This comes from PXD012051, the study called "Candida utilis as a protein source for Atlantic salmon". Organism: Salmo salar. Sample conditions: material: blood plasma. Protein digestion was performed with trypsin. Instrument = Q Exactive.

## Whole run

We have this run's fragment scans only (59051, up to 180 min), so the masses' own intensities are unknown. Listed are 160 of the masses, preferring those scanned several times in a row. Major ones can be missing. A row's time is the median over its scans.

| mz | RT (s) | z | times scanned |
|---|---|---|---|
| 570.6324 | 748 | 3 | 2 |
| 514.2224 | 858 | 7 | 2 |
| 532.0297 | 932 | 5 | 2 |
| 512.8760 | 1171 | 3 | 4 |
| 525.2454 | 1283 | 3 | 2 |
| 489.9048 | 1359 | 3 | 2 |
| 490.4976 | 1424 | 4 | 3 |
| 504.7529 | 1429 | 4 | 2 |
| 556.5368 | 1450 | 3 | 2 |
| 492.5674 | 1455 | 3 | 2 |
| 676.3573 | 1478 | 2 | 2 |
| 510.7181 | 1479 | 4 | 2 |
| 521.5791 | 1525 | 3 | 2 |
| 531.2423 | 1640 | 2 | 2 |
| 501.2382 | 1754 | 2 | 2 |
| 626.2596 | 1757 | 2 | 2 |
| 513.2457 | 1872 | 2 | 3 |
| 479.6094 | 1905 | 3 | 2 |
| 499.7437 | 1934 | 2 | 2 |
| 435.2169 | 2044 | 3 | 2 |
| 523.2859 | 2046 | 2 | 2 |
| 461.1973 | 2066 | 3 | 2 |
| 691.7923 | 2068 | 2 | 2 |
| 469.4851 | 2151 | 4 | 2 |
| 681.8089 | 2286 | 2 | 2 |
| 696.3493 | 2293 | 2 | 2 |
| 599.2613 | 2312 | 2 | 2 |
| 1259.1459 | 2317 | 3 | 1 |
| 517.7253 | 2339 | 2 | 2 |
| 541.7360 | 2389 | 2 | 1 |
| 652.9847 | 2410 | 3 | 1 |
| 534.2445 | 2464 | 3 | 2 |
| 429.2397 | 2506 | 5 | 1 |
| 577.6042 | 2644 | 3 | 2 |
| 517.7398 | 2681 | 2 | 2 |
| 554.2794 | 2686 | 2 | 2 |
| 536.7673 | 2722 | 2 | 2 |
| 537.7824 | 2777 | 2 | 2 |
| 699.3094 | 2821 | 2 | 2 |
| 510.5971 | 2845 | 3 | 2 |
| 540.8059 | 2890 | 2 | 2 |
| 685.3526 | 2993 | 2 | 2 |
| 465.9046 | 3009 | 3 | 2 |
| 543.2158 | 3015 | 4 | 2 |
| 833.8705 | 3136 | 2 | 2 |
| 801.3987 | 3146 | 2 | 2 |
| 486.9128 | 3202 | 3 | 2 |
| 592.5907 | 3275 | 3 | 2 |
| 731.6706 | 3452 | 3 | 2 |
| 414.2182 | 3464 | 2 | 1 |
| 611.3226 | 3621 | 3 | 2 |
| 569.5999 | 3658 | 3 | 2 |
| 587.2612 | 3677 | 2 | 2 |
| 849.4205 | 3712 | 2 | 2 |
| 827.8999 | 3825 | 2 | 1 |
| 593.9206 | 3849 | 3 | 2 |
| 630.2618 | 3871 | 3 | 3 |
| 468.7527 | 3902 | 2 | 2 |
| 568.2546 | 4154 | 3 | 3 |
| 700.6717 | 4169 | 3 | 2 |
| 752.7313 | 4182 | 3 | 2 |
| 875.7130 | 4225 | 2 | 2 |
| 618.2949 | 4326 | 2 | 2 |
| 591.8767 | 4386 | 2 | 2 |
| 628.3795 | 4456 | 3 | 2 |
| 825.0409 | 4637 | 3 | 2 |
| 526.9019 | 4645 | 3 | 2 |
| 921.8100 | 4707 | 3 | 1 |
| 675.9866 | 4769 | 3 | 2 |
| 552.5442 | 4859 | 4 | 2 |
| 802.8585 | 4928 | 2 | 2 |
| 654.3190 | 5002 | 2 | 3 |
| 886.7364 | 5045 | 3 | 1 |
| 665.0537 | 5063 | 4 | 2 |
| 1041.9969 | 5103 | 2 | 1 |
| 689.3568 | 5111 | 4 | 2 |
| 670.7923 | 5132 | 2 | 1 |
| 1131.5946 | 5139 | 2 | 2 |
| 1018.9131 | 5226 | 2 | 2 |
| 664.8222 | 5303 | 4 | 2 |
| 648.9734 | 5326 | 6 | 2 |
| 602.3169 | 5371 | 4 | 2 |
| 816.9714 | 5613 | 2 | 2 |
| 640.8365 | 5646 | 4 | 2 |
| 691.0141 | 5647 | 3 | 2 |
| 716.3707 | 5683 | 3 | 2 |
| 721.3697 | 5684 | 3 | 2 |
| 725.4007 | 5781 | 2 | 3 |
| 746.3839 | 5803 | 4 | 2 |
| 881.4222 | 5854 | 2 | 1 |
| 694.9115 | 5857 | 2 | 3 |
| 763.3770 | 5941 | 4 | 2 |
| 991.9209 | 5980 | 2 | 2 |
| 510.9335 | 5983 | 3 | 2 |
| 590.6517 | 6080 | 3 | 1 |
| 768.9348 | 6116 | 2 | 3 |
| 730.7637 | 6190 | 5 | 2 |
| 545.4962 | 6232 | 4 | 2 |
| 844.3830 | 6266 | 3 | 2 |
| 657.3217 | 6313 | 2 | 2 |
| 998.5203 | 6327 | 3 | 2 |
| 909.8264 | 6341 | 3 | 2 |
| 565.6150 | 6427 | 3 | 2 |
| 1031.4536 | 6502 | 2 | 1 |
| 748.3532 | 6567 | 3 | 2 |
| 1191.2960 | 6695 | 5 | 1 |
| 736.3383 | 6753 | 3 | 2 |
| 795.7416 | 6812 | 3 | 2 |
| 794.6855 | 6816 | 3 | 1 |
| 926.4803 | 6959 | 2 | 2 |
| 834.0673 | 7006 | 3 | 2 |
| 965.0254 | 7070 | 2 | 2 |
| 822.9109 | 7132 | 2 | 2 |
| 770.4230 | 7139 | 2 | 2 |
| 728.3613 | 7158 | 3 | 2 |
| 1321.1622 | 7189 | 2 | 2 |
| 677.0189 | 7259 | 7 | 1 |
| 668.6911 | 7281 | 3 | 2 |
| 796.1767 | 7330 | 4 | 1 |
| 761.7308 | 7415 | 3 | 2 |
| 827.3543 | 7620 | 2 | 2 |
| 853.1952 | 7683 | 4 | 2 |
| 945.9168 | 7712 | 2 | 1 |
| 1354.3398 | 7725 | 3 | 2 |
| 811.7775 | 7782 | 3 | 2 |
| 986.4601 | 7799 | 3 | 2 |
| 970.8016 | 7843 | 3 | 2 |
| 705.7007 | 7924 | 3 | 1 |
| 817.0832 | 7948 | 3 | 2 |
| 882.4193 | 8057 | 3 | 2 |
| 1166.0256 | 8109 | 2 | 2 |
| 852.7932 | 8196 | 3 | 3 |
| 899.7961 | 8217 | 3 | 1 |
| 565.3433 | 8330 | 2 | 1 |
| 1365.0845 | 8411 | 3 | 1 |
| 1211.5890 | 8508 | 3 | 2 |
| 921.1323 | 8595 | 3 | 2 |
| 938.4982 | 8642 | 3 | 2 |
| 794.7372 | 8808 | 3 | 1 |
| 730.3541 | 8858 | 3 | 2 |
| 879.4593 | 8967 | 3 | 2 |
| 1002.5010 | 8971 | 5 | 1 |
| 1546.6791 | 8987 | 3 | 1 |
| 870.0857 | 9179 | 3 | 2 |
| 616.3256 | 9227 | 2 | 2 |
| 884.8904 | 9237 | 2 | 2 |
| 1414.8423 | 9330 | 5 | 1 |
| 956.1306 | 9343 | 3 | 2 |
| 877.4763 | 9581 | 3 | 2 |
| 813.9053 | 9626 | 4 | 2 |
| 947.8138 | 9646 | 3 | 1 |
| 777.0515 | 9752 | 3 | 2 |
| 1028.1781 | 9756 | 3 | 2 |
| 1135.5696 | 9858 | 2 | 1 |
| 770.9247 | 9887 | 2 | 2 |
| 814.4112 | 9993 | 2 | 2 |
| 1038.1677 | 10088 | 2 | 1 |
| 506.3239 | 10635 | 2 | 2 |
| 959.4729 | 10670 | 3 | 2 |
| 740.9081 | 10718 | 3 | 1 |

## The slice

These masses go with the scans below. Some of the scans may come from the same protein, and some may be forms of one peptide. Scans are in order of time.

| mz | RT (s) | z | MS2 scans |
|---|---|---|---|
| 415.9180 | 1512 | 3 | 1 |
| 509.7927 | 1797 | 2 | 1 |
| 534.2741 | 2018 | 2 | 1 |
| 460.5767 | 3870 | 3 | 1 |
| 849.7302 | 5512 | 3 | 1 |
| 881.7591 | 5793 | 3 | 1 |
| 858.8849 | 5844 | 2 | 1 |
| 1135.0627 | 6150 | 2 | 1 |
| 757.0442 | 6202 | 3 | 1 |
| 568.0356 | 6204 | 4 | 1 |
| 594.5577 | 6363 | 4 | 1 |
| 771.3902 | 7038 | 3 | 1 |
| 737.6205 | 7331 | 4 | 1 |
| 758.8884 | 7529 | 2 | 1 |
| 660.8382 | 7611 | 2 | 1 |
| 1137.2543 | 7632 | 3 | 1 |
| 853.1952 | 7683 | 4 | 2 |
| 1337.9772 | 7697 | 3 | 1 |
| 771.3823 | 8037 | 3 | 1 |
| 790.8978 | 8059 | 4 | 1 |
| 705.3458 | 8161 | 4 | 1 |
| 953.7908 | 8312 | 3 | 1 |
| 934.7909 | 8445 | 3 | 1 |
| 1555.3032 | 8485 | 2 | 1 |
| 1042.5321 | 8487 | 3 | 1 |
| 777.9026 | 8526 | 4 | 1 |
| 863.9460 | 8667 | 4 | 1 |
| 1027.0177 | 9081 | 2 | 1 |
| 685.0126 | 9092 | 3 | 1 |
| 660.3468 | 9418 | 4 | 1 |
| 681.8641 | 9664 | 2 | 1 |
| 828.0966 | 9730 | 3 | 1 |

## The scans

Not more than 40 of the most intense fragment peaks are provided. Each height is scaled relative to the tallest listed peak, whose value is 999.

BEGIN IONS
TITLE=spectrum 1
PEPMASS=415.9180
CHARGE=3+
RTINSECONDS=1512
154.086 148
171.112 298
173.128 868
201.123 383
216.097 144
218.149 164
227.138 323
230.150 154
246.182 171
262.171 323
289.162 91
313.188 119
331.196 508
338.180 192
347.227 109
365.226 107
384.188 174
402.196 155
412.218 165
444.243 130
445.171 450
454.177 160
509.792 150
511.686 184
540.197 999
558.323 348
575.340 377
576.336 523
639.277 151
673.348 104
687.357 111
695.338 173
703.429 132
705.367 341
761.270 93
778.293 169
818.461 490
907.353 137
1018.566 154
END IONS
Candidates:
- VKSIDKDLTVK [99%]
Source protein: Complement C3 (LOC106595495, A0A1S3QRL5)
Marked peaks:
* 246.18 = y2
* 347.23 = y3
* 509.79 = y9²⁺
* 558.32 = y5-NH3
* 575.34 = y5
* 703.43 = y6
* 818.46 = y7
* 1018.57 = y9

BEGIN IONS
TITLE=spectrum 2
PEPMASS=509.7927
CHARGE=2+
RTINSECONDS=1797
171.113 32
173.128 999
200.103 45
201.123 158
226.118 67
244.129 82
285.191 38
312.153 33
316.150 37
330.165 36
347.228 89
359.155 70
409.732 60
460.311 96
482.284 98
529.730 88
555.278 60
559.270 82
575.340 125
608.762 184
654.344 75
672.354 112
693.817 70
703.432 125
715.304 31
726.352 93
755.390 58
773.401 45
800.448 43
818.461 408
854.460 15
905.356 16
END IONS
Against scan 1, this peptide measures about 227.16 Da lighter. Recurring here: scan 1's y3, y5, y6 and y7.
Candidates:
- SIDKDLTVK [99%]
Source protein: Complement C3 (LOC106595495, A0A1S3QRL5)
Marked peaks:
* 173.13 = a2
* 201.12 = b2
* 244.13 = int(DK)
* 312.15 = int(DLT-H2O)
* 316.15 = b3
* 330.17 = int(DLT)
* 347.23 = y3
* 359.16 = int(DKD)
* 409.73 = y7²⁺
* 460.31 = y4
* 559.27 = b5
* 575.34 = y5
* 654.34 = b6-H2O
* 672.35 = b6
* 703.43 = y6
* 755.39 = b7-H2O
* 773.40 = b7
* 800.45 = y7-H2O
* 818.46 = y7
* 854.46 = b8-H2O

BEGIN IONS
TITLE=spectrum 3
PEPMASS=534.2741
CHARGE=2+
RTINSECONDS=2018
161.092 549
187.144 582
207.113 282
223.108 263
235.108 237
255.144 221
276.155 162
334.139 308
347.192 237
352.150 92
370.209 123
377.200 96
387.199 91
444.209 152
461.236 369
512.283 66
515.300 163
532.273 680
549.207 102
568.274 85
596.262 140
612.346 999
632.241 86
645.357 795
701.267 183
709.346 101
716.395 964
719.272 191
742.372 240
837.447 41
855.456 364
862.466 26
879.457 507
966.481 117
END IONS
Candidates:
- TSYALANAEK [99%]
Source protein: Complement C3 (LOC106595495, A0A1S3QRL5)
Marked peaks:
* 161.09 = a2
* 207.11 = int(YA-CO)
* 235.11 = int(YA)
* 276.16 = y2
* 334.14 = b3-H2O
* 347.19 = y3
* 352.15 = b3
* 370.21 = int(ALAN)
* 444.21 = y4-NH3
* 461.24 = y4
* 532.27 = y5
* 645.36 = y6
* 716.40 = y7
* 879.46 = y8
* 966.48 = y9

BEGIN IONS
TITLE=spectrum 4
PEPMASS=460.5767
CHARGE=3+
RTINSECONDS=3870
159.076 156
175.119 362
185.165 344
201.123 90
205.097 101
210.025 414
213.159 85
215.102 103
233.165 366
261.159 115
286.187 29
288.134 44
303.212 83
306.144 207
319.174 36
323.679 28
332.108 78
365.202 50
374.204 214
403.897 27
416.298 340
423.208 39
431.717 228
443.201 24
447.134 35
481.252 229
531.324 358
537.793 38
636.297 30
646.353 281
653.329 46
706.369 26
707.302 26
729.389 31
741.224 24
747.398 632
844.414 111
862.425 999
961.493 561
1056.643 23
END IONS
Candidates:
- TGFIVDTDDLKR [99%]
Source protein: Complement C3 (LOC106595495, A0A1S3QRL5)
Marked peaks:
* 159.08 = b2
* 175.12 = y1
* 185.17 = int(IV-CO)
* 205.10 = int(GF)
* 213.16 = int(IV)
* 215.10 = int(VD)
* 233.17 = int(FI-CO)
* 261.16 = int(FI)
* 286.19 = y2-NH3
* 288.13 = b3-H2O
* 303.21 = y2
* 306.14 = b3
* 323.68 = y5²⁺
* 332.11 = int(DTD)
* 374.20 = y6²⁺
* 416.30 = y3
* 423.21 = y7-NH3²⁺
* 431.72 = y7²⁺
* 447.13 = int(DTDD)
* 481.25 = y8²⁺
* 531.32 = y4
* 537.79 = y9²⁺
* 646.35 = y5
* 729.39 = y6-H2O
* 747.40 = y6
* 844.41 = y7-H2O
* 862.43 = y7
* 961.49 = y8

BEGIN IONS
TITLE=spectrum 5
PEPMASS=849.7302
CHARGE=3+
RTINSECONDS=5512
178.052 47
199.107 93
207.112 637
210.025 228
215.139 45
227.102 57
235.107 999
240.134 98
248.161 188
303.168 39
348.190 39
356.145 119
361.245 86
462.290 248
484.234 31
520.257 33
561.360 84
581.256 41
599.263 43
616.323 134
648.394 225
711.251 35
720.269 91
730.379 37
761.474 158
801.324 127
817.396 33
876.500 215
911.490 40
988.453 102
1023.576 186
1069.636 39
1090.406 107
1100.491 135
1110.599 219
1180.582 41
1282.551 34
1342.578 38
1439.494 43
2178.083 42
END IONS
Candidates:
- YALPEEKDSDC(+57.02)ESFDLSVTLTK [99%]
Source protein: Complement C3 (LOC106595495, A0A1S3QRL5)
Marked peaks:
* 199.11 = int(PE-CO)
* 207.11 = a2
* 215.14 = int(TL)
* 227.10 = int(PE)
* 235.11 = b2
* 248.16 = y2
* 348.19 = b3
* 356.15 = int(PEE)
* 361.25 = y3
* 462.29 = y4
* 561.36 = y5
* 599.26 = int(PEEKD)
* 648.39 = y6
* 761.47 = y7
* 876.50 = y8
* 1023.58 = y9
* 1100.49 = y19²⁺
* 1110.60 = y10

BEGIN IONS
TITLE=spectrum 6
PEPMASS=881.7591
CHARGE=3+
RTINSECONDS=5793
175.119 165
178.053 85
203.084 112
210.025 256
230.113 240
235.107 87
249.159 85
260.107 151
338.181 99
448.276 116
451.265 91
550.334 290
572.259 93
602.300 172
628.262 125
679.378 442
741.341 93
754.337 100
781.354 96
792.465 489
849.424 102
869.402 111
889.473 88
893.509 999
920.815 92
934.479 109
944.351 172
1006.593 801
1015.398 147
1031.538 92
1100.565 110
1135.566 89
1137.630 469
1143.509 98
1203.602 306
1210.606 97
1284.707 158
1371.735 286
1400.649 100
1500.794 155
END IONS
Candidates:
- MDKTSHEDAKESFMLTIEVLYR [90%]
Source protein: Complement C3 (LOC106595495, A0A1S3QRL5)
Marked peaks:
* 175.12 = y1
* 235.11 = int(SF)
* 338.18 = y2
* 451.27 = y3
* 550.33 = y4
* 572.26 = b10²⁺
* 628.26 = b11-NH3²⁺
* 679.38 = y5
* 792.47 = y6
* 893.51 = y7
* 1006.59 = y8
* 1137.63 = y9
* 1143.51 = b10
* 1284.71 = y10
* 1371.74 = y11

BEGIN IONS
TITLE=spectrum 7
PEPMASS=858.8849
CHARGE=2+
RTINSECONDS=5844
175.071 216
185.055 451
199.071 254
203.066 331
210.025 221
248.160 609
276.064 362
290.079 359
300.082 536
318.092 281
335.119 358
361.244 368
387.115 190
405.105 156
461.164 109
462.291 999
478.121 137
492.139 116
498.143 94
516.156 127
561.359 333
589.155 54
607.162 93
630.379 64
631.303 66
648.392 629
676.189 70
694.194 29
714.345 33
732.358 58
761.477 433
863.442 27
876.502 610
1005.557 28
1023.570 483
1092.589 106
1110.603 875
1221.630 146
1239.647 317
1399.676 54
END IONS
Against scan 5, this peptide measures about 830.41 Da lighter. Recurring here: that scan's y3, y4, y5, y6, y7, y8, y9 and y10.
Candidates:
- DSDC(+57.02)ESFDLSVTLTK [99%]
Source protein: Complement C3 (LOC106595495, A0A1S3QRL5)
Marked peaks:
* 175.07 = a2
* 185.06 = b2-H2O
* 203.07 = b2
* 248.16 = y2
* 276.06 = int(DC(+57.02))
* 290.08 = int(C(+57.02)E)
* 300.08 = b3-H2O
* 318.09 = b3
* 361.24 = y3
* 405.11 = int(DC(+57.02)E)
* 462.29 = y4
* 478.12 = b4
* 492.14 = int(SDC(+57.02)E)
* 561.36 = y5
* 589.16 = b5-H2O
* 607.16 = b5
* 630.38 = y6-H2O
* 648.39 = y6
* 676.19 = b6-H2O
* 694.19 = b6
* 761.48 = y7
* 876.50 = y8
* 1005.56 = y9-H2O
* 1023.57 = y9
* 1092.59 = y10-H2O
* 1110.60 = y10
* 1221.63 = y11-H2O
* 1239.65 = y11
* 1399.68 = y12

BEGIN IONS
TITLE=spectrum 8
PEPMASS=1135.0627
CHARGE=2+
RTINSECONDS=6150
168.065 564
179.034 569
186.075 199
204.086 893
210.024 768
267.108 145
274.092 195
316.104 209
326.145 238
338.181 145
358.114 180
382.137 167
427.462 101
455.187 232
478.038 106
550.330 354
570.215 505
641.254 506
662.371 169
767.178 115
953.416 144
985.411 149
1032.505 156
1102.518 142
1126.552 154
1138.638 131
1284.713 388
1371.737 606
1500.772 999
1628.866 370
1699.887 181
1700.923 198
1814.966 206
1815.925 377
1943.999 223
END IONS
Compared with scan 6, this peptide measures about 374.14 Da lighter. The peaks in common include that scan's y2, y4, y10 and y11.
Candidates:
- TSHEDAKESFMLTIEVLYR [99%]
Source protein: Complement C3 (LOC106595495, A0A1S3QRL5)
Marked peaks:
* 267.11 = int(HE)
* 326.15 = b3
* 338.18 = y2
* 382.14 = int(HED)
* 455.19 = b4
* 550.33 = y4
* 570.22 = b5
* 641.25 = b6
* 985.41 = b9
* 1032.51 = y17-NH3²⁺
* 1126.55 = p-NH3²⁺
* 1284.71 = y10
* 1371.74 = y11
* 1500.77 = y12
* 1628.87 = y13
* 1699.89 = y14
* 1814.97 = y15
* 1944.00 = y16

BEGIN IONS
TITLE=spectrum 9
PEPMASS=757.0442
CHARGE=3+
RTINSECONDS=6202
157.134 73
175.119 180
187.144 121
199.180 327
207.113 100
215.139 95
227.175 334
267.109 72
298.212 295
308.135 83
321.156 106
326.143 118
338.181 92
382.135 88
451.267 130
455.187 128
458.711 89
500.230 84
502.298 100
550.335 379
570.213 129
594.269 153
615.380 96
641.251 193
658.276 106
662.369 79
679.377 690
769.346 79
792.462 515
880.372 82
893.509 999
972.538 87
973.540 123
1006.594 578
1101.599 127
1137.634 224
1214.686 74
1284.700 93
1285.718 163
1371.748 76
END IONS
Same neutral mass as scan 8, in a different charge state. Shared peaks include scan 8's b3, b4, b5, b6, y2, y4, y10 and y11.
Candidates:
- TSHEDAKESFMLTIEVLYR [99%]
Source protein: Complement C3 (LOC106595495, A0A1S3QRL5)
Marked peaks:
* 175.12 = y1
* 187.14 = int(LT-CO)
* 215.14 = int(LT)
* 267.11 = int(HE)
* 308.14 = b3-H2O
* 321.16 = y2-NH3
* 326.14 = b3
* 338.18 = y2
* 382.14 = int(HED)
* 451.27 = y3
* 455.19 = b4
* 550.34 = y4
* 570.21 = b5
* 641.25 = b6
* 679.38 = y5
* 769.35 = b7
* 792.46 = y6
* 880.37 = b8-H2O
* 893.51 = y7
* 1006.59 = y8
* 1137.63 = y9
* 1284.70 = y10
* 1371.75 = y11

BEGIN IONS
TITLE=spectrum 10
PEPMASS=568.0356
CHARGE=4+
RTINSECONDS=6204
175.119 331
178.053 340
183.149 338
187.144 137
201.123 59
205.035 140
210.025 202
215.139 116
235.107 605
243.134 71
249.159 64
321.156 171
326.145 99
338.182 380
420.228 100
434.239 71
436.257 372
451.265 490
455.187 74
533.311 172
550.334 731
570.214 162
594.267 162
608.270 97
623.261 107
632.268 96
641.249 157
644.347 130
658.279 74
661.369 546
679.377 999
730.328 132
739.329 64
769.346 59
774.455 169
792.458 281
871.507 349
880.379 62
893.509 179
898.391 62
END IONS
Same neutral mass as scan 8, at another charge. Recurring here: that scan's b3, b4, b5, b6, y2 and y4.
Candidates:
- TSHEDAKESFMLTIEVLYR [99%]
Source protein: Complement C3 (LOC106595495, A0A1S3QRL5)
Marked peaks:
* 175.12 = y1
* 187.14 = int(LT-CO)
* 215.14 = int(LT)
* 235.11 = int(SF)
* 243.13 = int(IE)
* 321.16 = y2-NH3
* 326.15 = b3
* 338.18 = y2
* 434.24 = y3-NH3
* 451.27 = y3
* 455.19 = b4
* 533.31 = y4-NH3
* 550.33 = y4
* 570.21 = b5
* 623.26 = b11-H2O²⁺
* 632.27 = b11²⁺
* 641.25 = b6
* 661.37 = y5-H2O
* 679.38 = y5
* 730.33 = b13-H2O²⁺
* 739.33 = b13²⁺
* 769.35 = b7
* 774.46 = y6-H2O
* 792.46 = y6
* 880.38 = b8-H2O
* 893.51 = y7
* 898.39 = b8

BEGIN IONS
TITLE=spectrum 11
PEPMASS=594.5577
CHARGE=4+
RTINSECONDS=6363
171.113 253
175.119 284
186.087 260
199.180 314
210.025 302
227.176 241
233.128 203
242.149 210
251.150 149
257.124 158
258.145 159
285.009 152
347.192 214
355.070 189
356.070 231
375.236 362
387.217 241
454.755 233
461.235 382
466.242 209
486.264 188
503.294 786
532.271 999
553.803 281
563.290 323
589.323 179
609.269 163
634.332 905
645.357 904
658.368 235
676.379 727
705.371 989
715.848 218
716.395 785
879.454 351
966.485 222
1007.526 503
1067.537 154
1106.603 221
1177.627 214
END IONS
Against scan 3, this peptide measures about 1307.67 Da heavier. Recurring here: scan 3's y3, y4, y5, y6, y7, y8 and y9.
Candidates:
- LPHLTNPYAVAMTSYALANAEK [99%]
Source protein: Complement C3 (LOC106595495, A0A1S3QRL5)
Marked peaks:
* 171.11 = int(AV)
* 186.09 = int(AN)
* 242.15 = int(AVA)
* 251.15 = int(HL)
* 257.12 = int(ANA)
* 258.15 = y2-H2O
* 347.19 = y3
* 387.22 = b7²⁺
* 461.24 = y4
* 466.24 = int(HLTN)
* 532.27 = y5
* 553.80 = b10²⁺
* 563.29 = int(PHLTN)
* 589.32 = b11²⁺
* 645.36 = y6
* 658.37 = b6-H2O
* 676.38 = b6
* 705.37 = b13²⁺
* 716.40 = y7
* 879.45 = y8
* 966.49 = y9
* 1007.53 = b9
* 1067.54 = y10
* 1106.60 = b10
* 1177.63 = b11

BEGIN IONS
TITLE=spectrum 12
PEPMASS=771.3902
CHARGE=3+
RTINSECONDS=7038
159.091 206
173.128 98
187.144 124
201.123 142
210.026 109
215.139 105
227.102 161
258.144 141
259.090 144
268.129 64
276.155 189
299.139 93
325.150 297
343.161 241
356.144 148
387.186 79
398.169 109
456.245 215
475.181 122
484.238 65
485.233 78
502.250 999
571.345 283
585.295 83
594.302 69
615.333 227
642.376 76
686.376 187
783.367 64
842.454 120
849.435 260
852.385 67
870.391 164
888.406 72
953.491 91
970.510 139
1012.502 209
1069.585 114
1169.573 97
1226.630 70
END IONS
Candidates:
- ASGNGEATLSVVTLYYALPEEK [90%]
Source protein: Complement C3 (LOC106595495, A0A1S3QRL5)
Marked peaks:
* 173.13 = int(LS-CO)
* 187.14 = int(TL-CO)
* 201.12 = int(LS)
* 215.14 = int(TL)
* 227.10 = int(PE)
* 258.14 = y2-H2O
* 259.09 = int(EE)
* 276.16 = y2
* 356.14 = int(PEE)
* 387.19 = y3-H2O
* 398.17 = int(YYA)
* 484.24 = y4-H2O
* 502.25 = y4
* 615.33 = y5
* 686.38 = y6
* 783.37 = b9-H2O
* 849.44 = y7
* 870.39 = b10-H2O
* 888.41 = b10
* 1012.50 = y8
* 1169.57 = b13-H2O
* 1226.63 = y10

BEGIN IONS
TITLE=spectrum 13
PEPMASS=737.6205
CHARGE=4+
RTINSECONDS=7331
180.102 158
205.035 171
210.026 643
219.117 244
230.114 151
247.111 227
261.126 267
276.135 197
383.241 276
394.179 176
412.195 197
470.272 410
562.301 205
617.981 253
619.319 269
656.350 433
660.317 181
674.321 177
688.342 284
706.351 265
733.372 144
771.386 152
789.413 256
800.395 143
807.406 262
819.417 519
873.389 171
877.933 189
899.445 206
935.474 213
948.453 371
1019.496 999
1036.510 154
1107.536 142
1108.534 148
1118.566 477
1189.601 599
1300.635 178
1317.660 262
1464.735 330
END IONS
Candidates:
- KVGGGYGSTQSTIM(+15.99)VFQAVAEYWSHVK isolated at M+1 [99%]
Source protein: Complement C3 (LOC106595495, A0A1S3QRL5)
Marked peaks:
* 219.12 = int(M(+15.99)V-CO)
* 230.11 = int(TQ)
* 247.11 = int(M(+15.99)V)
* 261.13 = int(IM(+15.99))
* 276.14 = int(FQ)
* 383.24 = y3
* 394.18 = int(M(+15.99)VF)
* 470.27 = y4
* 562.30 = b6
* 619.32 = b7
* 656.35 = y5
* 688.34 = b8-H2O
* 706.35 = b8
* 807.41 = b9
* 819.42 = y6
* 935.47 = b10
* 948.45 = y7
* 1019.50 = y8
* 1118.57 = y9
* 1189.60 = y10
* 1300.64 = y11-NH3
* 1317.66 = y11
* 1464.74 = y12

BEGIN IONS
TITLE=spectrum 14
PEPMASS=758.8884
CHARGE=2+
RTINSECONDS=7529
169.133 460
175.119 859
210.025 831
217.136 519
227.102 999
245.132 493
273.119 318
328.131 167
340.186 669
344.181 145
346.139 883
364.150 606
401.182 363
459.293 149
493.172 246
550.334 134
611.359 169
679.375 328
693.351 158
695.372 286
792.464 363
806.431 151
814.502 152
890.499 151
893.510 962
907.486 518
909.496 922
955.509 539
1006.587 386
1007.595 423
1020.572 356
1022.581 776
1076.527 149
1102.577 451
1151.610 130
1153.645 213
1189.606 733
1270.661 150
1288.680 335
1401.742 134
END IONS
Relative to scan 9, this peptide measures about 752.35 Da lighter. Recurring here: that scan's y1, y4, y5, y6, y7 and y8.
Candidates:
- ESFM(+15.99)LTIEVLYR [99%]
Source protein: Complement C3 (LOC106595495, A0A1S3QRL5)
Marked peaks:
* 175.12 = y1
* 344.18 = int(TIE)
* 346.14 = b3-H2O
* 364.15 = b3
* 493.17 = b4-H2O
* 550.33 = y4
* 679.38 = y5
* 792.46 = y6
* 893.51 = y7
* 1006.59 = y8
* 1007.60 = y8+i

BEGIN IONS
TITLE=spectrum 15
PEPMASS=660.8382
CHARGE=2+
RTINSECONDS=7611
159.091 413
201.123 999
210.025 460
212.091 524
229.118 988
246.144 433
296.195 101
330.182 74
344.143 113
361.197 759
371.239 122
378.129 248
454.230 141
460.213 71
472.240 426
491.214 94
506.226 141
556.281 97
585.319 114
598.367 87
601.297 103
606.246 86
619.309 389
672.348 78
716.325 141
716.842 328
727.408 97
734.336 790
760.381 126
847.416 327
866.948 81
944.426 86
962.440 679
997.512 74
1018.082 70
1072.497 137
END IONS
Candidates:
- DLKDFDLDINL [99%]
Source protein: Complement C3 (LOC106595495, A0A1S3QRL5)
Marked peaks:
* 201.12 = a2
* 229.12 = b2
* 246.14 = y2
* 344.14 = int(DLD)
* 378.13 = int(DFD)
* 454.23 = b4-H2O
* 472.24 = b4
* 491.21 = int(DFDL)
* 506.23 = int(KDFD)
* 601.30 = b5-H2O
* 619.31 = b5
* 716.33 = b6-H2O
* 734.34 = b6
* 847.42 = b7
* 944.43 = b8-H2O
* 962.44 = b8

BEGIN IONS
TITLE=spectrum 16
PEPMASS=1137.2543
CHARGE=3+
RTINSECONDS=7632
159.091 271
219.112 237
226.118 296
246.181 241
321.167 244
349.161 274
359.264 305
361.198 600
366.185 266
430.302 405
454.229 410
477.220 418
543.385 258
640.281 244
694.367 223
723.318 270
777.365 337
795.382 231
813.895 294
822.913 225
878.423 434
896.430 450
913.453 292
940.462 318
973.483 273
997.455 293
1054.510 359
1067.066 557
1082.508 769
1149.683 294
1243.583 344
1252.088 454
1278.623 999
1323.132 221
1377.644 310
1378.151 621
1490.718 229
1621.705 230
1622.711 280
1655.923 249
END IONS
Candidates:
- FASPQLDHWPVPGGHQYTLEATSYALLALVK [90%]
Source protein: Complement C3 (LOC106595495, A0A1S3QRL5)
Marked peaks:
* 159.09 = imm. W
* 219.11 = b2
* 226.12 = int(PQ)
* 246.18 = y2
* 349.16 = int(PGGH)
* 359.26 = y3
* 430.30 = y4
* 454.23 = int(PQLD)
* 477.22 = int(PGGHQ)
* 543.39 = y5
* 640.28 = int(PGGHQY)
* 777.37 = int(PQLDHW)
* 813.90 = b15²⁺
* 878.42 = b8-H2O
* 896.43 = b8
* 1054.51 = a9
* 1082.51 = b9
* 1149.68 = y11
* 1252.09 = b23-NH3²⁺
* 1278.62 = b11
* 1377.64 = b25²⁺
* 1378.15 = b25²⁺+i
* 1490.72 = b27²⁺
* 1655.92 = y15

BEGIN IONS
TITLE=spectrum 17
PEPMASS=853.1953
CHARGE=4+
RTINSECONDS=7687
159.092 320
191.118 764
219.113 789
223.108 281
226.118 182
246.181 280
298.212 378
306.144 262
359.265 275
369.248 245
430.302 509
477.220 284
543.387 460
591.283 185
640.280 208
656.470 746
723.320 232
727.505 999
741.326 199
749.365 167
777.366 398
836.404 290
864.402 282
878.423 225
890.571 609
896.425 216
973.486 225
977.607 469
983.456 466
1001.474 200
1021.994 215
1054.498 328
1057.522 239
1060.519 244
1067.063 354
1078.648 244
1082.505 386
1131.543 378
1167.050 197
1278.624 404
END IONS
Same neutral mass as scan 16, at another charge. Recurring here: scan 16's b2, b8, b9, b11, y2, y3, y4 and y5.
Candidates:
- FASPQLDHWPVPGGHQYTLEATSYALLALVK [90%]
Source protein: Complement C3 (LOC106595495, A0A1S3QRL5)
Marked peaks:
* 159.09 = imm. W
* 191.12 = a2
* 219.11 = b2
* 226.12 = int(PQ)
* 246.18 = y2
* 298.21 = int(ALL)
* 306.14 = b3
* 359.27 = y3
* 369.25 = int(ALLA)
* 430.30 = y4
* 477.22 = int(PGGHQ)
* 543.39 = y5
* 640.28 = int(PGGHQY)
* 656.47 = y6
* 727.51 = y7
* 777.37 = int(PQLDHW)
* 878.42 = b8-H2O
* 890.57 = y8
* 896.43 = b8
* 977.61 = y9
* 1001.47 = b18-NH3²⁺
* 1057.52 = b19-H2O²⁺
* 1078.65 = y10
* 1082.51 = b9
* 1278.62 = b11

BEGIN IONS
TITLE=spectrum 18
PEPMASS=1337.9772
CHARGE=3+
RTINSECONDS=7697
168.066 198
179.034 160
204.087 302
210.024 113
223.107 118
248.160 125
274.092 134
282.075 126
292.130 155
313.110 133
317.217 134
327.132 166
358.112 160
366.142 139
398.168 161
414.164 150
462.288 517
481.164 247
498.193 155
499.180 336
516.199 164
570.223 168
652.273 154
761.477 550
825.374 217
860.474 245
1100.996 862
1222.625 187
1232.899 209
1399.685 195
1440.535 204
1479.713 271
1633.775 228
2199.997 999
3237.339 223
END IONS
Candidates:
- ASGNGEATLSVVTLYYALPEEKDSDC(+57.02)ESFDLSVTLTK isolated at M+2 [60%]
- none of these [40%]
Source protein: Complement C3 (LOC106595495, A0A1S3QRL5), if the peptide is right
Marked peaks:
* 248.16 = y2
* 313.11 = b4-NH3
* 327.13 = int(YY)
* 398.17 = int(YYA)
* 462.29 = y4
* 498.19 = b6-H2O
* 499.18 = b6-NH3
* 516.20 = b6
* 570.22 = b7-NH3
* 761.48 = y7
* 1222.63 = y11-NH3
* 1399.69 = y12
* 2200.00 = y19

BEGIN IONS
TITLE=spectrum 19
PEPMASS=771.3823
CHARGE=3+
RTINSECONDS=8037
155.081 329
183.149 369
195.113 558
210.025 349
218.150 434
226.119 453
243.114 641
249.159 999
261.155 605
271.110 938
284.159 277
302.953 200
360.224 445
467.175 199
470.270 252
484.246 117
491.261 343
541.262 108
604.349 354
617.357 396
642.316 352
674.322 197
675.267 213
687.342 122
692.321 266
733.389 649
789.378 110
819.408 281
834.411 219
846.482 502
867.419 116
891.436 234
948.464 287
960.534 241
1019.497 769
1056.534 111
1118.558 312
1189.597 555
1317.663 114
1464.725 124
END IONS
Candidates:
- STQSTIMVFQAVAEYWSHVK [90%]
Source protein: Complement C3 (LOC106595495, A0A1S3QRL5)
Marked peaks:
* 470.27 = y4
* 819.41 = y6
* 948.46 = y7
* 1019.50 = y8
* 1118.56 = y9
* 1189.60 = y10
* 1317.66 = y11
* 1464.73 = y12

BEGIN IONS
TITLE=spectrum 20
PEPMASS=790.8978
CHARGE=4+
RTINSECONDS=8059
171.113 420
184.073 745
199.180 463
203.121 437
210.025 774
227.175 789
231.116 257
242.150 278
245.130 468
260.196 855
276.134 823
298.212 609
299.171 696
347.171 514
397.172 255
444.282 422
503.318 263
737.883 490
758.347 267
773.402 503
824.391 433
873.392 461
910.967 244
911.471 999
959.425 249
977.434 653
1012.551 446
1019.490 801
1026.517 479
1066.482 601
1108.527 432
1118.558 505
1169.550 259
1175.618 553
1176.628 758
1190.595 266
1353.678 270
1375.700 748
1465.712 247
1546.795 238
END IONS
Candidates:
- VGGGYGSTQSTIMVFQAVAEYWSHVKDLK isolated at M+2 [85%]
- none of these [15%]
Source protein: Complement C3 (LOC106595495, A0A1S3QRL5)
Marked peaks:
* 242.15 = int(AVA)
* 260.20 = y2
* 299.17 = int(QAV)
* 347.17 = int(FQA)
* 503.32 = y4
* 737.88 = y12²⁺
* 773.40 = y13²⁺
* 910.97 = y15²⁺
* 911.47 = y15²⁺+i
* 977.43 = b11-H2O
* 1012.55 = y8
* 1108.53 = b12
* 1175.62 = y9
* 1176.63 = y9+i
* 1375.70 = y11

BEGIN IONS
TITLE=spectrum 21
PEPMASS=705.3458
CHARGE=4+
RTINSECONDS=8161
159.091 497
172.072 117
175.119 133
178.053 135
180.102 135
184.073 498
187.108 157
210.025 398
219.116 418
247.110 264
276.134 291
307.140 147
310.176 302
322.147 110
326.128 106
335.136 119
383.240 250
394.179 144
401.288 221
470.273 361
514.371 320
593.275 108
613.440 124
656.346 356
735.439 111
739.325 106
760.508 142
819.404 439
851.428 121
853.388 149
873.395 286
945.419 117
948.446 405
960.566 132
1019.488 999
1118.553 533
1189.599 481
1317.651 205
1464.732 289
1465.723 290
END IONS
Compared with scan 19, the neutral mass is about 506.23 Da heavier. Recurring here: that scan's y4, y6, y7, y8, y9, y10, y11 and y12.
Candidates:
- VGGGYGSTQSTIM(+15.99)VFQAVAEYWSHVK [90%]
Source protein: Complement C3 (LOC106595495, A0A1S3QRL5)
Marked peaks:
* 159.09 = imm. W
* 172.07 = int(GGG)
* 219.12 = int(M(+15.99)V-CO)
* 247.11 = int(M(+15.99)V)
* 276.13 = int(FQ)
* 335.14 = int(GGGY)
* 383.24 = y3
* 394.18 = int(M(+15.99)VF)
* 470.27 = y4
* 656.35 = y5
* 819.40 = y6
* 948.45 = y7
* 1019.49 = y8
* 1118.55 = y9
* 1189.60 = y10
* 1317.65 = y11
* 1464.73 = y12
* 1465.72 = y12+i

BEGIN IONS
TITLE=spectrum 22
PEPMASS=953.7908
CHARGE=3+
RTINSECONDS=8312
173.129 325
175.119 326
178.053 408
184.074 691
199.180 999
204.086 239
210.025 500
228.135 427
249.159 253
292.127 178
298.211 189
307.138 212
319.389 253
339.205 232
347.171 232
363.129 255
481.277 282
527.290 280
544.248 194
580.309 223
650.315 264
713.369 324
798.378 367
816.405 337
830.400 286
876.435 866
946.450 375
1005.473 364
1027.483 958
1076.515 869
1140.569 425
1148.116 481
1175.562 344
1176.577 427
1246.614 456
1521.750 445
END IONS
Candidates:
- VGGGYGSTQSTIMVFQAVAEYWSH(+57.02)VK [35%]
- VGGGYGSTQSTIMVFQAVAEYWSHVK(+57.02) [5%]
- none of these [60%]
The site of the modification is ambiguous.
Source protein: Complement C3 (LOC106595495, A0A1S3QRL5), if the peptide is right
Marked peaks, assuming the first:
* 347.17 = int(FQA)
* 527.29 = y4
* 713.37 = y5
* 876.44 = y6
* 1005.47 = y7
* 1076.52 = y8
* 1175.56 = y9
* 1176.58 = y20-NH3²⁺
* 1246.61 = y10
* 1521.75 = y12

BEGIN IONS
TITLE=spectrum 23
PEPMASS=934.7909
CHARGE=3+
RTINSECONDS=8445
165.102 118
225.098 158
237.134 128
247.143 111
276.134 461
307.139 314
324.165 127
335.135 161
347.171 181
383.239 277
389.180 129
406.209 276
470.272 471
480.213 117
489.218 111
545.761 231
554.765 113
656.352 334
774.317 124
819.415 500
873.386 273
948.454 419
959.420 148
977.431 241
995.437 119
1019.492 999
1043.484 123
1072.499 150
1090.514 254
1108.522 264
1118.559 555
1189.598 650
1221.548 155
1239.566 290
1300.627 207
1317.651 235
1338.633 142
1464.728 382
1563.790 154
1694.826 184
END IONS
Relative to scan 21, this peptide measures about 16.00 Da lighter. Recurring here: scan 21's y5, y6, y7, y8, y9, y10, y11 and y12.
Candidates:
- VGGGYGSTQSTIMVFQAVAEYWSHVK [99%]
Source protein: Complement C3 (LOC106595495, A0A1S3QRL5)
Marked peaks:
* 225.10 = int(SH)
* 237.13 = int(HV)
* 247.14 = int(VF)
* 276.13 = int(FQ)
* 324.17 = int(SHV)
* 335.14 = int(GGGY)
* 347.17 = int(FQA)
* 383.24 = y3
* 470.27 = y4
* 656.35 = y5
* 819.42 = y6
* 948.45 = y7
* 977.43 = b11-H2O
* 995.44 = b11
* 1019.49 = y8
* 1090.51 = b12-H2O
* 1108.52 = b12
* 1118.56 = y9
* 1189.60 = y10
* 1221.55 = b13-H2O
* 1239.57 = b13
* 1300.63 = y11-NH3
* 1317.65 = y11
* 1338.63 = b14
* 1464.73 = y12
* 1563.79 = y13
* 1694.83 = y14

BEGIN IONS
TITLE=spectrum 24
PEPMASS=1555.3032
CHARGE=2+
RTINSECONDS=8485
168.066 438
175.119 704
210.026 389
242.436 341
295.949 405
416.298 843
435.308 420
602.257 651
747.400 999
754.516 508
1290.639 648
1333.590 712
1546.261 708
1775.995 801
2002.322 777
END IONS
Candidates:
- NSERDATMSILDIGLLTGFIVDTDDLKR isolated at M+1 [60%]
- none of these [40%]
Source protein: Complement C3 (LOC106595495, A0A1S3QRL5), if the peptide is right
Marked peaks:
* 175.12 = y1
* 416.30 = y3
* 602.26 = b5
* 747.40 = y6
* 1333.59 = b12
* 1776.00 = y16

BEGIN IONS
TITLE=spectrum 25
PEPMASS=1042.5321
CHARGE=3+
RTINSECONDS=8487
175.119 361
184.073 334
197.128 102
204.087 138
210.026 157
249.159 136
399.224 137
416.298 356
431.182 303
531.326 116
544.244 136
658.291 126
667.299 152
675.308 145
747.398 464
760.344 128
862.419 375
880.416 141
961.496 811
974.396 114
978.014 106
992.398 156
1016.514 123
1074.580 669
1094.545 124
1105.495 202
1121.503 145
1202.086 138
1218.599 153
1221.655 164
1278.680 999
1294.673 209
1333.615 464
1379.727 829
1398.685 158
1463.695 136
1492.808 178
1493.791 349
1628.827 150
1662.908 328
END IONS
Candidates:
- NSERDATM(+15.99)SILDIGLLTGFIVDTDDLKR isolated at M+1 [99%]
Source protein: Complement C3 (LOC106595495, A0A1S3QRL5)
Marked peaks:
* 175.12 = y1
* 184.07 = b2-H2O
* 399.22 = int(LDIG)
* 416.30 = y3
* 531.33 = y4
* 675.31 = b12²⁺
* 747.40 = y6
* 760.34 = b14²⁺
* 862.42 = y7
* 961.50 = y8
* 1074.58 = y9
* 1121.50 = b10
* 1221.66 = y10
* 1278.68 = y11
* 1379.73 = y12
* 1398.69 = b13-CH4SO
* 1492.81 = y13
* 1662.91 = y15

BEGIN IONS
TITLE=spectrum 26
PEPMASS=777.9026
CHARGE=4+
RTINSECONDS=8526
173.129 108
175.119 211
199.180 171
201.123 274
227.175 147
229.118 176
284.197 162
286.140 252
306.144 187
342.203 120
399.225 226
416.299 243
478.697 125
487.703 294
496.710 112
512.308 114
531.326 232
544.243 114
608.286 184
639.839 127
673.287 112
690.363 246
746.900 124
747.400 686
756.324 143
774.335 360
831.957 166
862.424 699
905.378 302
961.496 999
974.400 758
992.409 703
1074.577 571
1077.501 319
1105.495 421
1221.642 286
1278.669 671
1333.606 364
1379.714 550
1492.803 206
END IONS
Compared with scan 4, the neutral mass is about 1728.87 Da heavier. Shared peaks include that scan's y1, y3, y4, y6, y7 and y8.
Candidates:
- NSERDATMSILDIGLLTGFIVDTDDLKR [99%]
Source protein: Complement C3 (LOC106595495, A0A1S3QRL5)
Marked peaks:
* 173.13 = int(SI-CO)
* 175.12 = y1
* 199.18 = int(IL-CO)
* 201.12 = int(SI)
* 227.18 = int(IL)
* 229.12 = int(LD)
* 284.20 = int(IGL)
* 286.14 = int(DIG)
* 306.14 = int(TGF)
* 342.20 = int(ILD)
* 399.23 = int(LDIG)
* 416.30 = y3
* 487.70 = b9-H2O²⁺
* 496.71 = b9²⁺
* 531.33 = y4
* 544.24 = b10-H2O²⁺
* 639.84 = y11²⁺
* 673.29 = b6
* 690.36 = y12²⁺
* 746.90 = y13²⁺
* 747.40 = y6
* 756.32 = b7-H2O
* 774.34 = b7
* 831.96 = y15²⁺
* 862.42 = y7
* 905.38 = b8
* 961.50 = y8
* 974.40 = b9-H2O
* 992.41 = b9
* 1074.58 = y9
* 1077.50 = a10
* 1105.50 = b10
* 1221.64 = y10
* 1278.67 = y11
* 1333.61 = b12
* 1379.71 = y12
* 1492.80 = y13

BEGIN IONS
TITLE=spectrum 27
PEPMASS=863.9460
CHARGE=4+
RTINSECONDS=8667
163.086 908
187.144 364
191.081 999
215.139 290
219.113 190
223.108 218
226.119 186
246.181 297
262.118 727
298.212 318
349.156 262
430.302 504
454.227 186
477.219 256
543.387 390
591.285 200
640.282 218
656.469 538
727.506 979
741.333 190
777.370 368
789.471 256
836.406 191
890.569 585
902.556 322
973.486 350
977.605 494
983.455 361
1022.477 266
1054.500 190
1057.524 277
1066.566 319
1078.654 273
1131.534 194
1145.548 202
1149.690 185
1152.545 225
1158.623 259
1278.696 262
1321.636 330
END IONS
Candidates:
- (+43.01)-FASPQLDHWPVPGGHQYTLEATSYALLALVK [40%]
- none of these [60%]
Source protein: Complement C3 (LOC106595495, A0A1S3QRL5), if the peptide is right
Marked peaks:
* 163.09 = a1
* 187.14 = int(TL-CO)
* 191.08 = b1
* 215.14 = int(TL)
* 226.12 = int(PQ)
* 246.18 = y2
* 262.12 = b2
* 298.21 = int(ALL)
* 349.16 = b3
* 430.30 = y4
* 454.23 = int(PQLD)
* 477.22 = int(PGGHQ)
* 543.39 = y5
* 591.29 = int(PQLDH)
* 640.28 = int(PGGHQY)
* 656.47 = y6
* 727.51 = y7
* 777.37 = int(PQLDHW)
* 890.57 = y8
* 977.61 = y9
* 1022.48 = b18-H2O²⁺
* 1066.57 = y20²⁺
* 1078.65 = y10
* 1149.69 = y11
* 1152.55 = b20²⁺
* 1321.64 = b11

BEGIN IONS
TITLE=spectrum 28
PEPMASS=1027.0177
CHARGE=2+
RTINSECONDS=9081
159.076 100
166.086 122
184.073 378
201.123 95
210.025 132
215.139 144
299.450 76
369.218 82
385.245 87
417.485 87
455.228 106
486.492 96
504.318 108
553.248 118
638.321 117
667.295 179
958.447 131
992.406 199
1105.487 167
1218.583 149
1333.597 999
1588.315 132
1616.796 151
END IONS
Against scan 26, this peptide measures about 1055.56 Da lighter. Recurring here: that scan's b9, b10 and b12. Moved by the same mass: that scan's y10 to 166.09 (y1 here).
Candidates:
- NSERDATMSILDIGLLTGF [90%]
Source protein: Complement C3 (LOC106595495, A0A1S3QRL5)
Marked peaks:
* 159.08 = int(TG)
* 166.09 = y1
* 184.07 = b2-H2O
* 201.12 = int(SI)
* 215.14 = int(LT)
* 385.25 = int(GLLT)
* 553.25 = b10²⁺
* 667.30 = b12²⁺
* 992.41 = b9
* 1105.49 = b10
* 1218.58 = b11
* 1333.60 = b12
* 1616.80 = b15

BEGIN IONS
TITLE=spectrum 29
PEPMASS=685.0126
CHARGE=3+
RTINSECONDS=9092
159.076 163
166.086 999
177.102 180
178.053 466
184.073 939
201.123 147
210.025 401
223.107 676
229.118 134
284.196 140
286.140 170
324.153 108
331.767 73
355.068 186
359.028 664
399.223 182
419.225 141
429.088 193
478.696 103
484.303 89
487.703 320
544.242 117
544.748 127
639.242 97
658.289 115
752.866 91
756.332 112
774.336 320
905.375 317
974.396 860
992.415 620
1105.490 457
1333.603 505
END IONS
Same neutral mass as scan 28, in a different charge state and at about the same time. Recurring here: scan 28's b9, b10, b12 and y1.
Candidates:
- NSERDATMSILDIGLLTGF [90%]
Source protein: Complement C3 (LOC106595495, A0A1S3QRL5)
Marked peaks:
* 159.08 = int(TG)
* 166.09 = y1
* 184.07 = b2-H2O
* 201.12 = int(SI)
* 223.11 = y2
* 229.12 = int(LD)
* 284.20 = int(IGL)
* 286.14 = int(DIG)
* 324.15 = y3
* 399.22 = int(LDIG)
* 419.23 = y4-H2O
* 487.70 = b9-H2O²⁺
* 544.24 = b10-H2O²⁺
* 544.75 = b10-H2O²⁺+i
* 774.34 = b7
* 905.38 = b8
* 974.40 = b9-H2O
* 992.42 = b9
* 1105.49 = b10
* 1333.60 = b12

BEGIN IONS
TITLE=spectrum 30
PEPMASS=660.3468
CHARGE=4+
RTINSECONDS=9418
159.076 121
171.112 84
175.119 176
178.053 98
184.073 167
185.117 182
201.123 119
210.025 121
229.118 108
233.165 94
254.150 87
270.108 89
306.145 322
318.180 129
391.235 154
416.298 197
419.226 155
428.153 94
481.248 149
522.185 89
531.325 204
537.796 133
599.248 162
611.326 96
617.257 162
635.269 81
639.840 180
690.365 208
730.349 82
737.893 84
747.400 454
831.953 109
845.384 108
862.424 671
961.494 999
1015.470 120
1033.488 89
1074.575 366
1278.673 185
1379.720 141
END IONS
Against scan 26, the neutral mass is about 470.22 Da lighter. Shared peaks include scan 26's y7, y8, y9, y11, y11²⁺, y12, y12²⁺ and y15²⁺. Shifted by that mass: that scan's b9 to 522.19 (b5 here), b10 to 635.27 (b6 here).
Candidates:
- DATM(+15.99)SILDIGLLTGFIVDTDDLKR [99%]
Source protein: Complement C3 (LOC106595495, A0A1S3QRL5)
Marked peaks:
* 159.08 = a2
* 171.11 = int(IG)
* 175.12 = y1
* 201.12 = int(SI)
* 229.12 = int(LD)
* 270.11 = b3-H2O
* 306.15 = int(TGF)
* 318.18 = int(GFI)
* 416.30 = y3
* 419.23 = int(LTGF)
* 481.25 = y8²⁺
* 522.19 = b5
* 531.33 = y4
* 537.80 = y9²⁺
* 611.33 = y10²⁺
* 617.26 = b6-H2O
* 635.27 = b6
* 639.84 = y11²⁺
* 690.37 = y12²⁺
* 730.35 = b7-H2O
* 737.89 = y13-H2O²⁺
* 747.40 = y6
* 831.95 = y15²⁺
* 845.38 = b8-H2O
* 862.42 = y7
* 961.49 = y8
* 1015.47 = b10-H2O
* 1033.49 = b10
* 1074.58 = y9
* 1278.67 = y11
* 1379.72 = y12

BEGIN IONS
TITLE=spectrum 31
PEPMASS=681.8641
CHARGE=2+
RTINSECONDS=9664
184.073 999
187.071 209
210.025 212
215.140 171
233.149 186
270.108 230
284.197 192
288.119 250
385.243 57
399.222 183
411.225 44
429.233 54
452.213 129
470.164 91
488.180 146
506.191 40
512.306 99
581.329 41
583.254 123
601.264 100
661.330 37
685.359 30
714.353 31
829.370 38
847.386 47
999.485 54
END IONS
Candidates:
- DATMSILDIGLLT [90%]
Source protein: Complement C3 (LOC106595495, A0A1S3QRL5)
Marked peaks:
* 187.07 = b2
* 215.14 = y2-H2O
* 233.15 = y2
* 270.11 = b3-H2O
* 284.20 = int(IGL)
* 288.12 = b3
* 385.24 = y4-H2O
* 399.22 = int(LDIG)
* 429.23 = int(SILD)
* 488.18 = b5-H2O
* 506.19 = b5
* 601.26 = b6-H2O
* 714.35 = b7-H2O
* 829.37 = b8-H2O
* 847.39 = b8
* 999.49 = b10-H2O

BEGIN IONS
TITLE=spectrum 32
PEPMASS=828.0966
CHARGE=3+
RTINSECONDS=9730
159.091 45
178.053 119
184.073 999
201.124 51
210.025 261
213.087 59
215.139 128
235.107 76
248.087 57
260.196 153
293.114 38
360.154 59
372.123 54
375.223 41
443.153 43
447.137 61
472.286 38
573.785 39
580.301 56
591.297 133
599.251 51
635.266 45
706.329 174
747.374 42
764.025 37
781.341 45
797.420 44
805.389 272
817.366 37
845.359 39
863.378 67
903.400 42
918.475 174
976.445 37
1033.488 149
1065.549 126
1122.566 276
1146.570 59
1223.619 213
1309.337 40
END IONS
Against scan 30, the neutral mass is about 156.09 Da lighter. The peaks in common include that scan's b6 and b10. Shifted by that mass: scan 30's y6 to 591.30 (y5 here), y7 to 706.33 (y6 here), y8 to 805.39 (y7 here), y9 to 918.48 (y8 here), y11 to 1122.57 (y10 here).
Candidates:
- DATM(+15.99)SILDIGLLTGFIVDTDDLK [99%]
Source protein: Complement C3 (LOC106595495, A0A1S3QRL5)
Marked peaks:
* 201.12 = int(SI)
* 215.14 = int(LT)
* 260.20 = y2
* 375.22 = y3
* 447.14 = int(DTDD)
* 591.30 = y5
* 635.27 = b6
* 706.33 = y6
* 805.39 = y7
* 845.36 = b8-H2O
* 863.38 = b8
* 918.48 = y8
* 1033.49 = b10
* 1065.55 = y9
* 1122.57 = y10
* 1146.57 = b11
* 1223.62 = y11

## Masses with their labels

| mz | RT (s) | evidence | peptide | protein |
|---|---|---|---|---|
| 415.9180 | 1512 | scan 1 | VKSIDKDLTVK | Complement C3 (A0A1S3QRL5) |
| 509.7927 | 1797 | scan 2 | SIDKDLTVK | Complement C3 (A0A1S3QRL5) |
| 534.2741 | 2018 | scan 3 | TSYALANAEK | Complement C3 (A0A1S3QRL5) |
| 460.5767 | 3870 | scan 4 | TGFIVDTDDLKR | Complement C3 (A0A1S3QRL5) |
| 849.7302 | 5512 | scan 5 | YALPEEKDSDC(+57.02)ESFDLSVTLTK | Complement C3 (A0A1S3QRL5) |
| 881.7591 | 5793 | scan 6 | MDKTSHEDAKESFMLTIEVLYR | Complement C3 (A0A1S3QRL5) |
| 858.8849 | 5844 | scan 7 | DSDC(+57.02)ESFDLSVTLTK | Complement C3 (A0A1S3QRL5) |
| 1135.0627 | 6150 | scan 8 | TSHEDAKESFMLTIEVLYR | Complement C3 (A0A1S3QRL5) |
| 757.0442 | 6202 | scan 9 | TSHEDAKESFMLTIEVLYR | Complement C3 (A0A1S3QRL5) |
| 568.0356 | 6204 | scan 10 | TSHEDAKESFMLTIEVLYR | Complement C3 (A0A1S3QRL5) |
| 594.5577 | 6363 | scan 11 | LPHLTNPYAVAMTSYALANAEK | Complement C3 (A0A1S3QRL5) |
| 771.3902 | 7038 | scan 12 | ASGNGEATLSVVTLYYALPEEK | Complement C3 (A0A1S3QRL5) |
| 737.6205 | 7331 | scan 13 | KVGGGYGSTQSTIM(+15.99)VFQAVAEYWSHVK isolated at M+1 | Complement C3 (A0A1S3QRL5) |
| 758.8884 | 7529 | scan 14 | ESFM(+15.99)LTIEVLYR | Complement C3 (A0A1S3QRL5) |
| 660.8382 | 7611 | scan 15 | DLKDFDLDINL | Complement C3 (A0A1S3QRL5) |
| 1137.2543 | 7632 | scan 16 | FASPQLDHWPVPGGHQYTLEATSYALLALVK | Complement C3 (A0A1S3QRL5) |
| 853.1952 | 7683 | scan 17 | FASPQLDHWPVPGGHQYTLEATSYALLALVK | Complement C3 (A0A1S3QRL5) |
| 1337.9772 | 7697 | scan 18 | ASGNGEATLSVVTLYYALPEEKDSDC(+57.02)ESFDLSVTLTK isolated at M+2 (uncertain) | Complement C3 (A0A1S3QRL5), if the peptide is right |
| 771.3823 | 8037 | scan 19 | STQSTIMVFQAVAEYWSHVK | Complement C3 (A0A1S3QRL5) |
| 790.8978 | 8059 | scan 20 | VGGGYGSTQSTIMVFQAVAEYWSHVKDLK isolated at M+2 | Complement C3 (A0A1S3QRL5) |
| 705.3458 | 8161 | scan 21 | VGGGYGSTQSTIM(+15.99)VFQAVAEYWSHVK | Complement C3 (A0A1S3QRL5) |
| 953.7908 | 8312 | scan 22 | VGGGYGSTQSTIMVFQAVAEYWSH(+57.02)VK (only a guess) | Complement C3 (A0A1S3QRL5), if the peptide is right |
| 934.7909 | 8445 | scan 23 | VGGGYGSTQSTIMVFQAVAEYWSHVK | Complement C3 (A0A1S3QRL5) |
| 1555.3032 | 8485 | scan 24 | NSERDATMSILDIGLLTGFIVDTDDLKR isolated at M+1 (uncertain) | Complement C3 (A0A1S3QRL5), if the peptide is right |
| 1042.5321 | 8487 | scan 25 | NSERDATM(+15.99)SILDIGLLTGFIVDTDDLKR isolated at M+1 | Complement C3 (A0A1S3QRL5) |
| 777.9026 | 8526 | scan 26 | NSERDATMSILDIGLLTGFIVDTDDLKR | Complement C3 (A0A1S3QRL5) |
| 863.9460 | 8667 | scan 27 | (+43.01)-FASPQLDHWPVPGGHQYTLEATSYALLALVK (only a guess) | Complement C3 (A0A1S3QRL5), if the peptide is right |
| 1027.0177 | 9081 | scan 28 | NSERDATMSILDIGLLTGF | Complement C3 (A0A1S3QRL5) |
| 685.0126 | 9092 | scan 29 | NSERDATMSILDIGLLTGF | Complement C3 (A0A1S3QRL5) |
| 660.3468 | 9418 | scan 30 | DATM(+15.99)SILDIGLLTGFIVDTDDLKR | Complement C3 (A0A1S3QRL5) |
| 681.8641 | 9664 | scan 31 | DATMSILDIGLLT | Complement C3 (A0A1S3QRL5) |
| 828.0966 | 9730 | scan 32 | DATM(+15.99)SILDIGLLTGFIVDTDDLK | Complement C3 (A0A1S3QRL5) |

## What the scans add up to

- Scans 1, 2, 3, 4, 5, 6, 7, 8, 9, 10, 11, 12, 13, 14, 15, 16, 17, 19, 20, 21, 23, 25, 26, 28, 29, 30, 31 and 32: 22 peptides of Complement C3 (LOC106595495, A0A1S3QRL5). These scans cover residues 1181-1202, 1211-1241, 1260-1297 and 1323-1420 of its 1664 residues. Scans 18, 22, 24 and 27 may belong here too.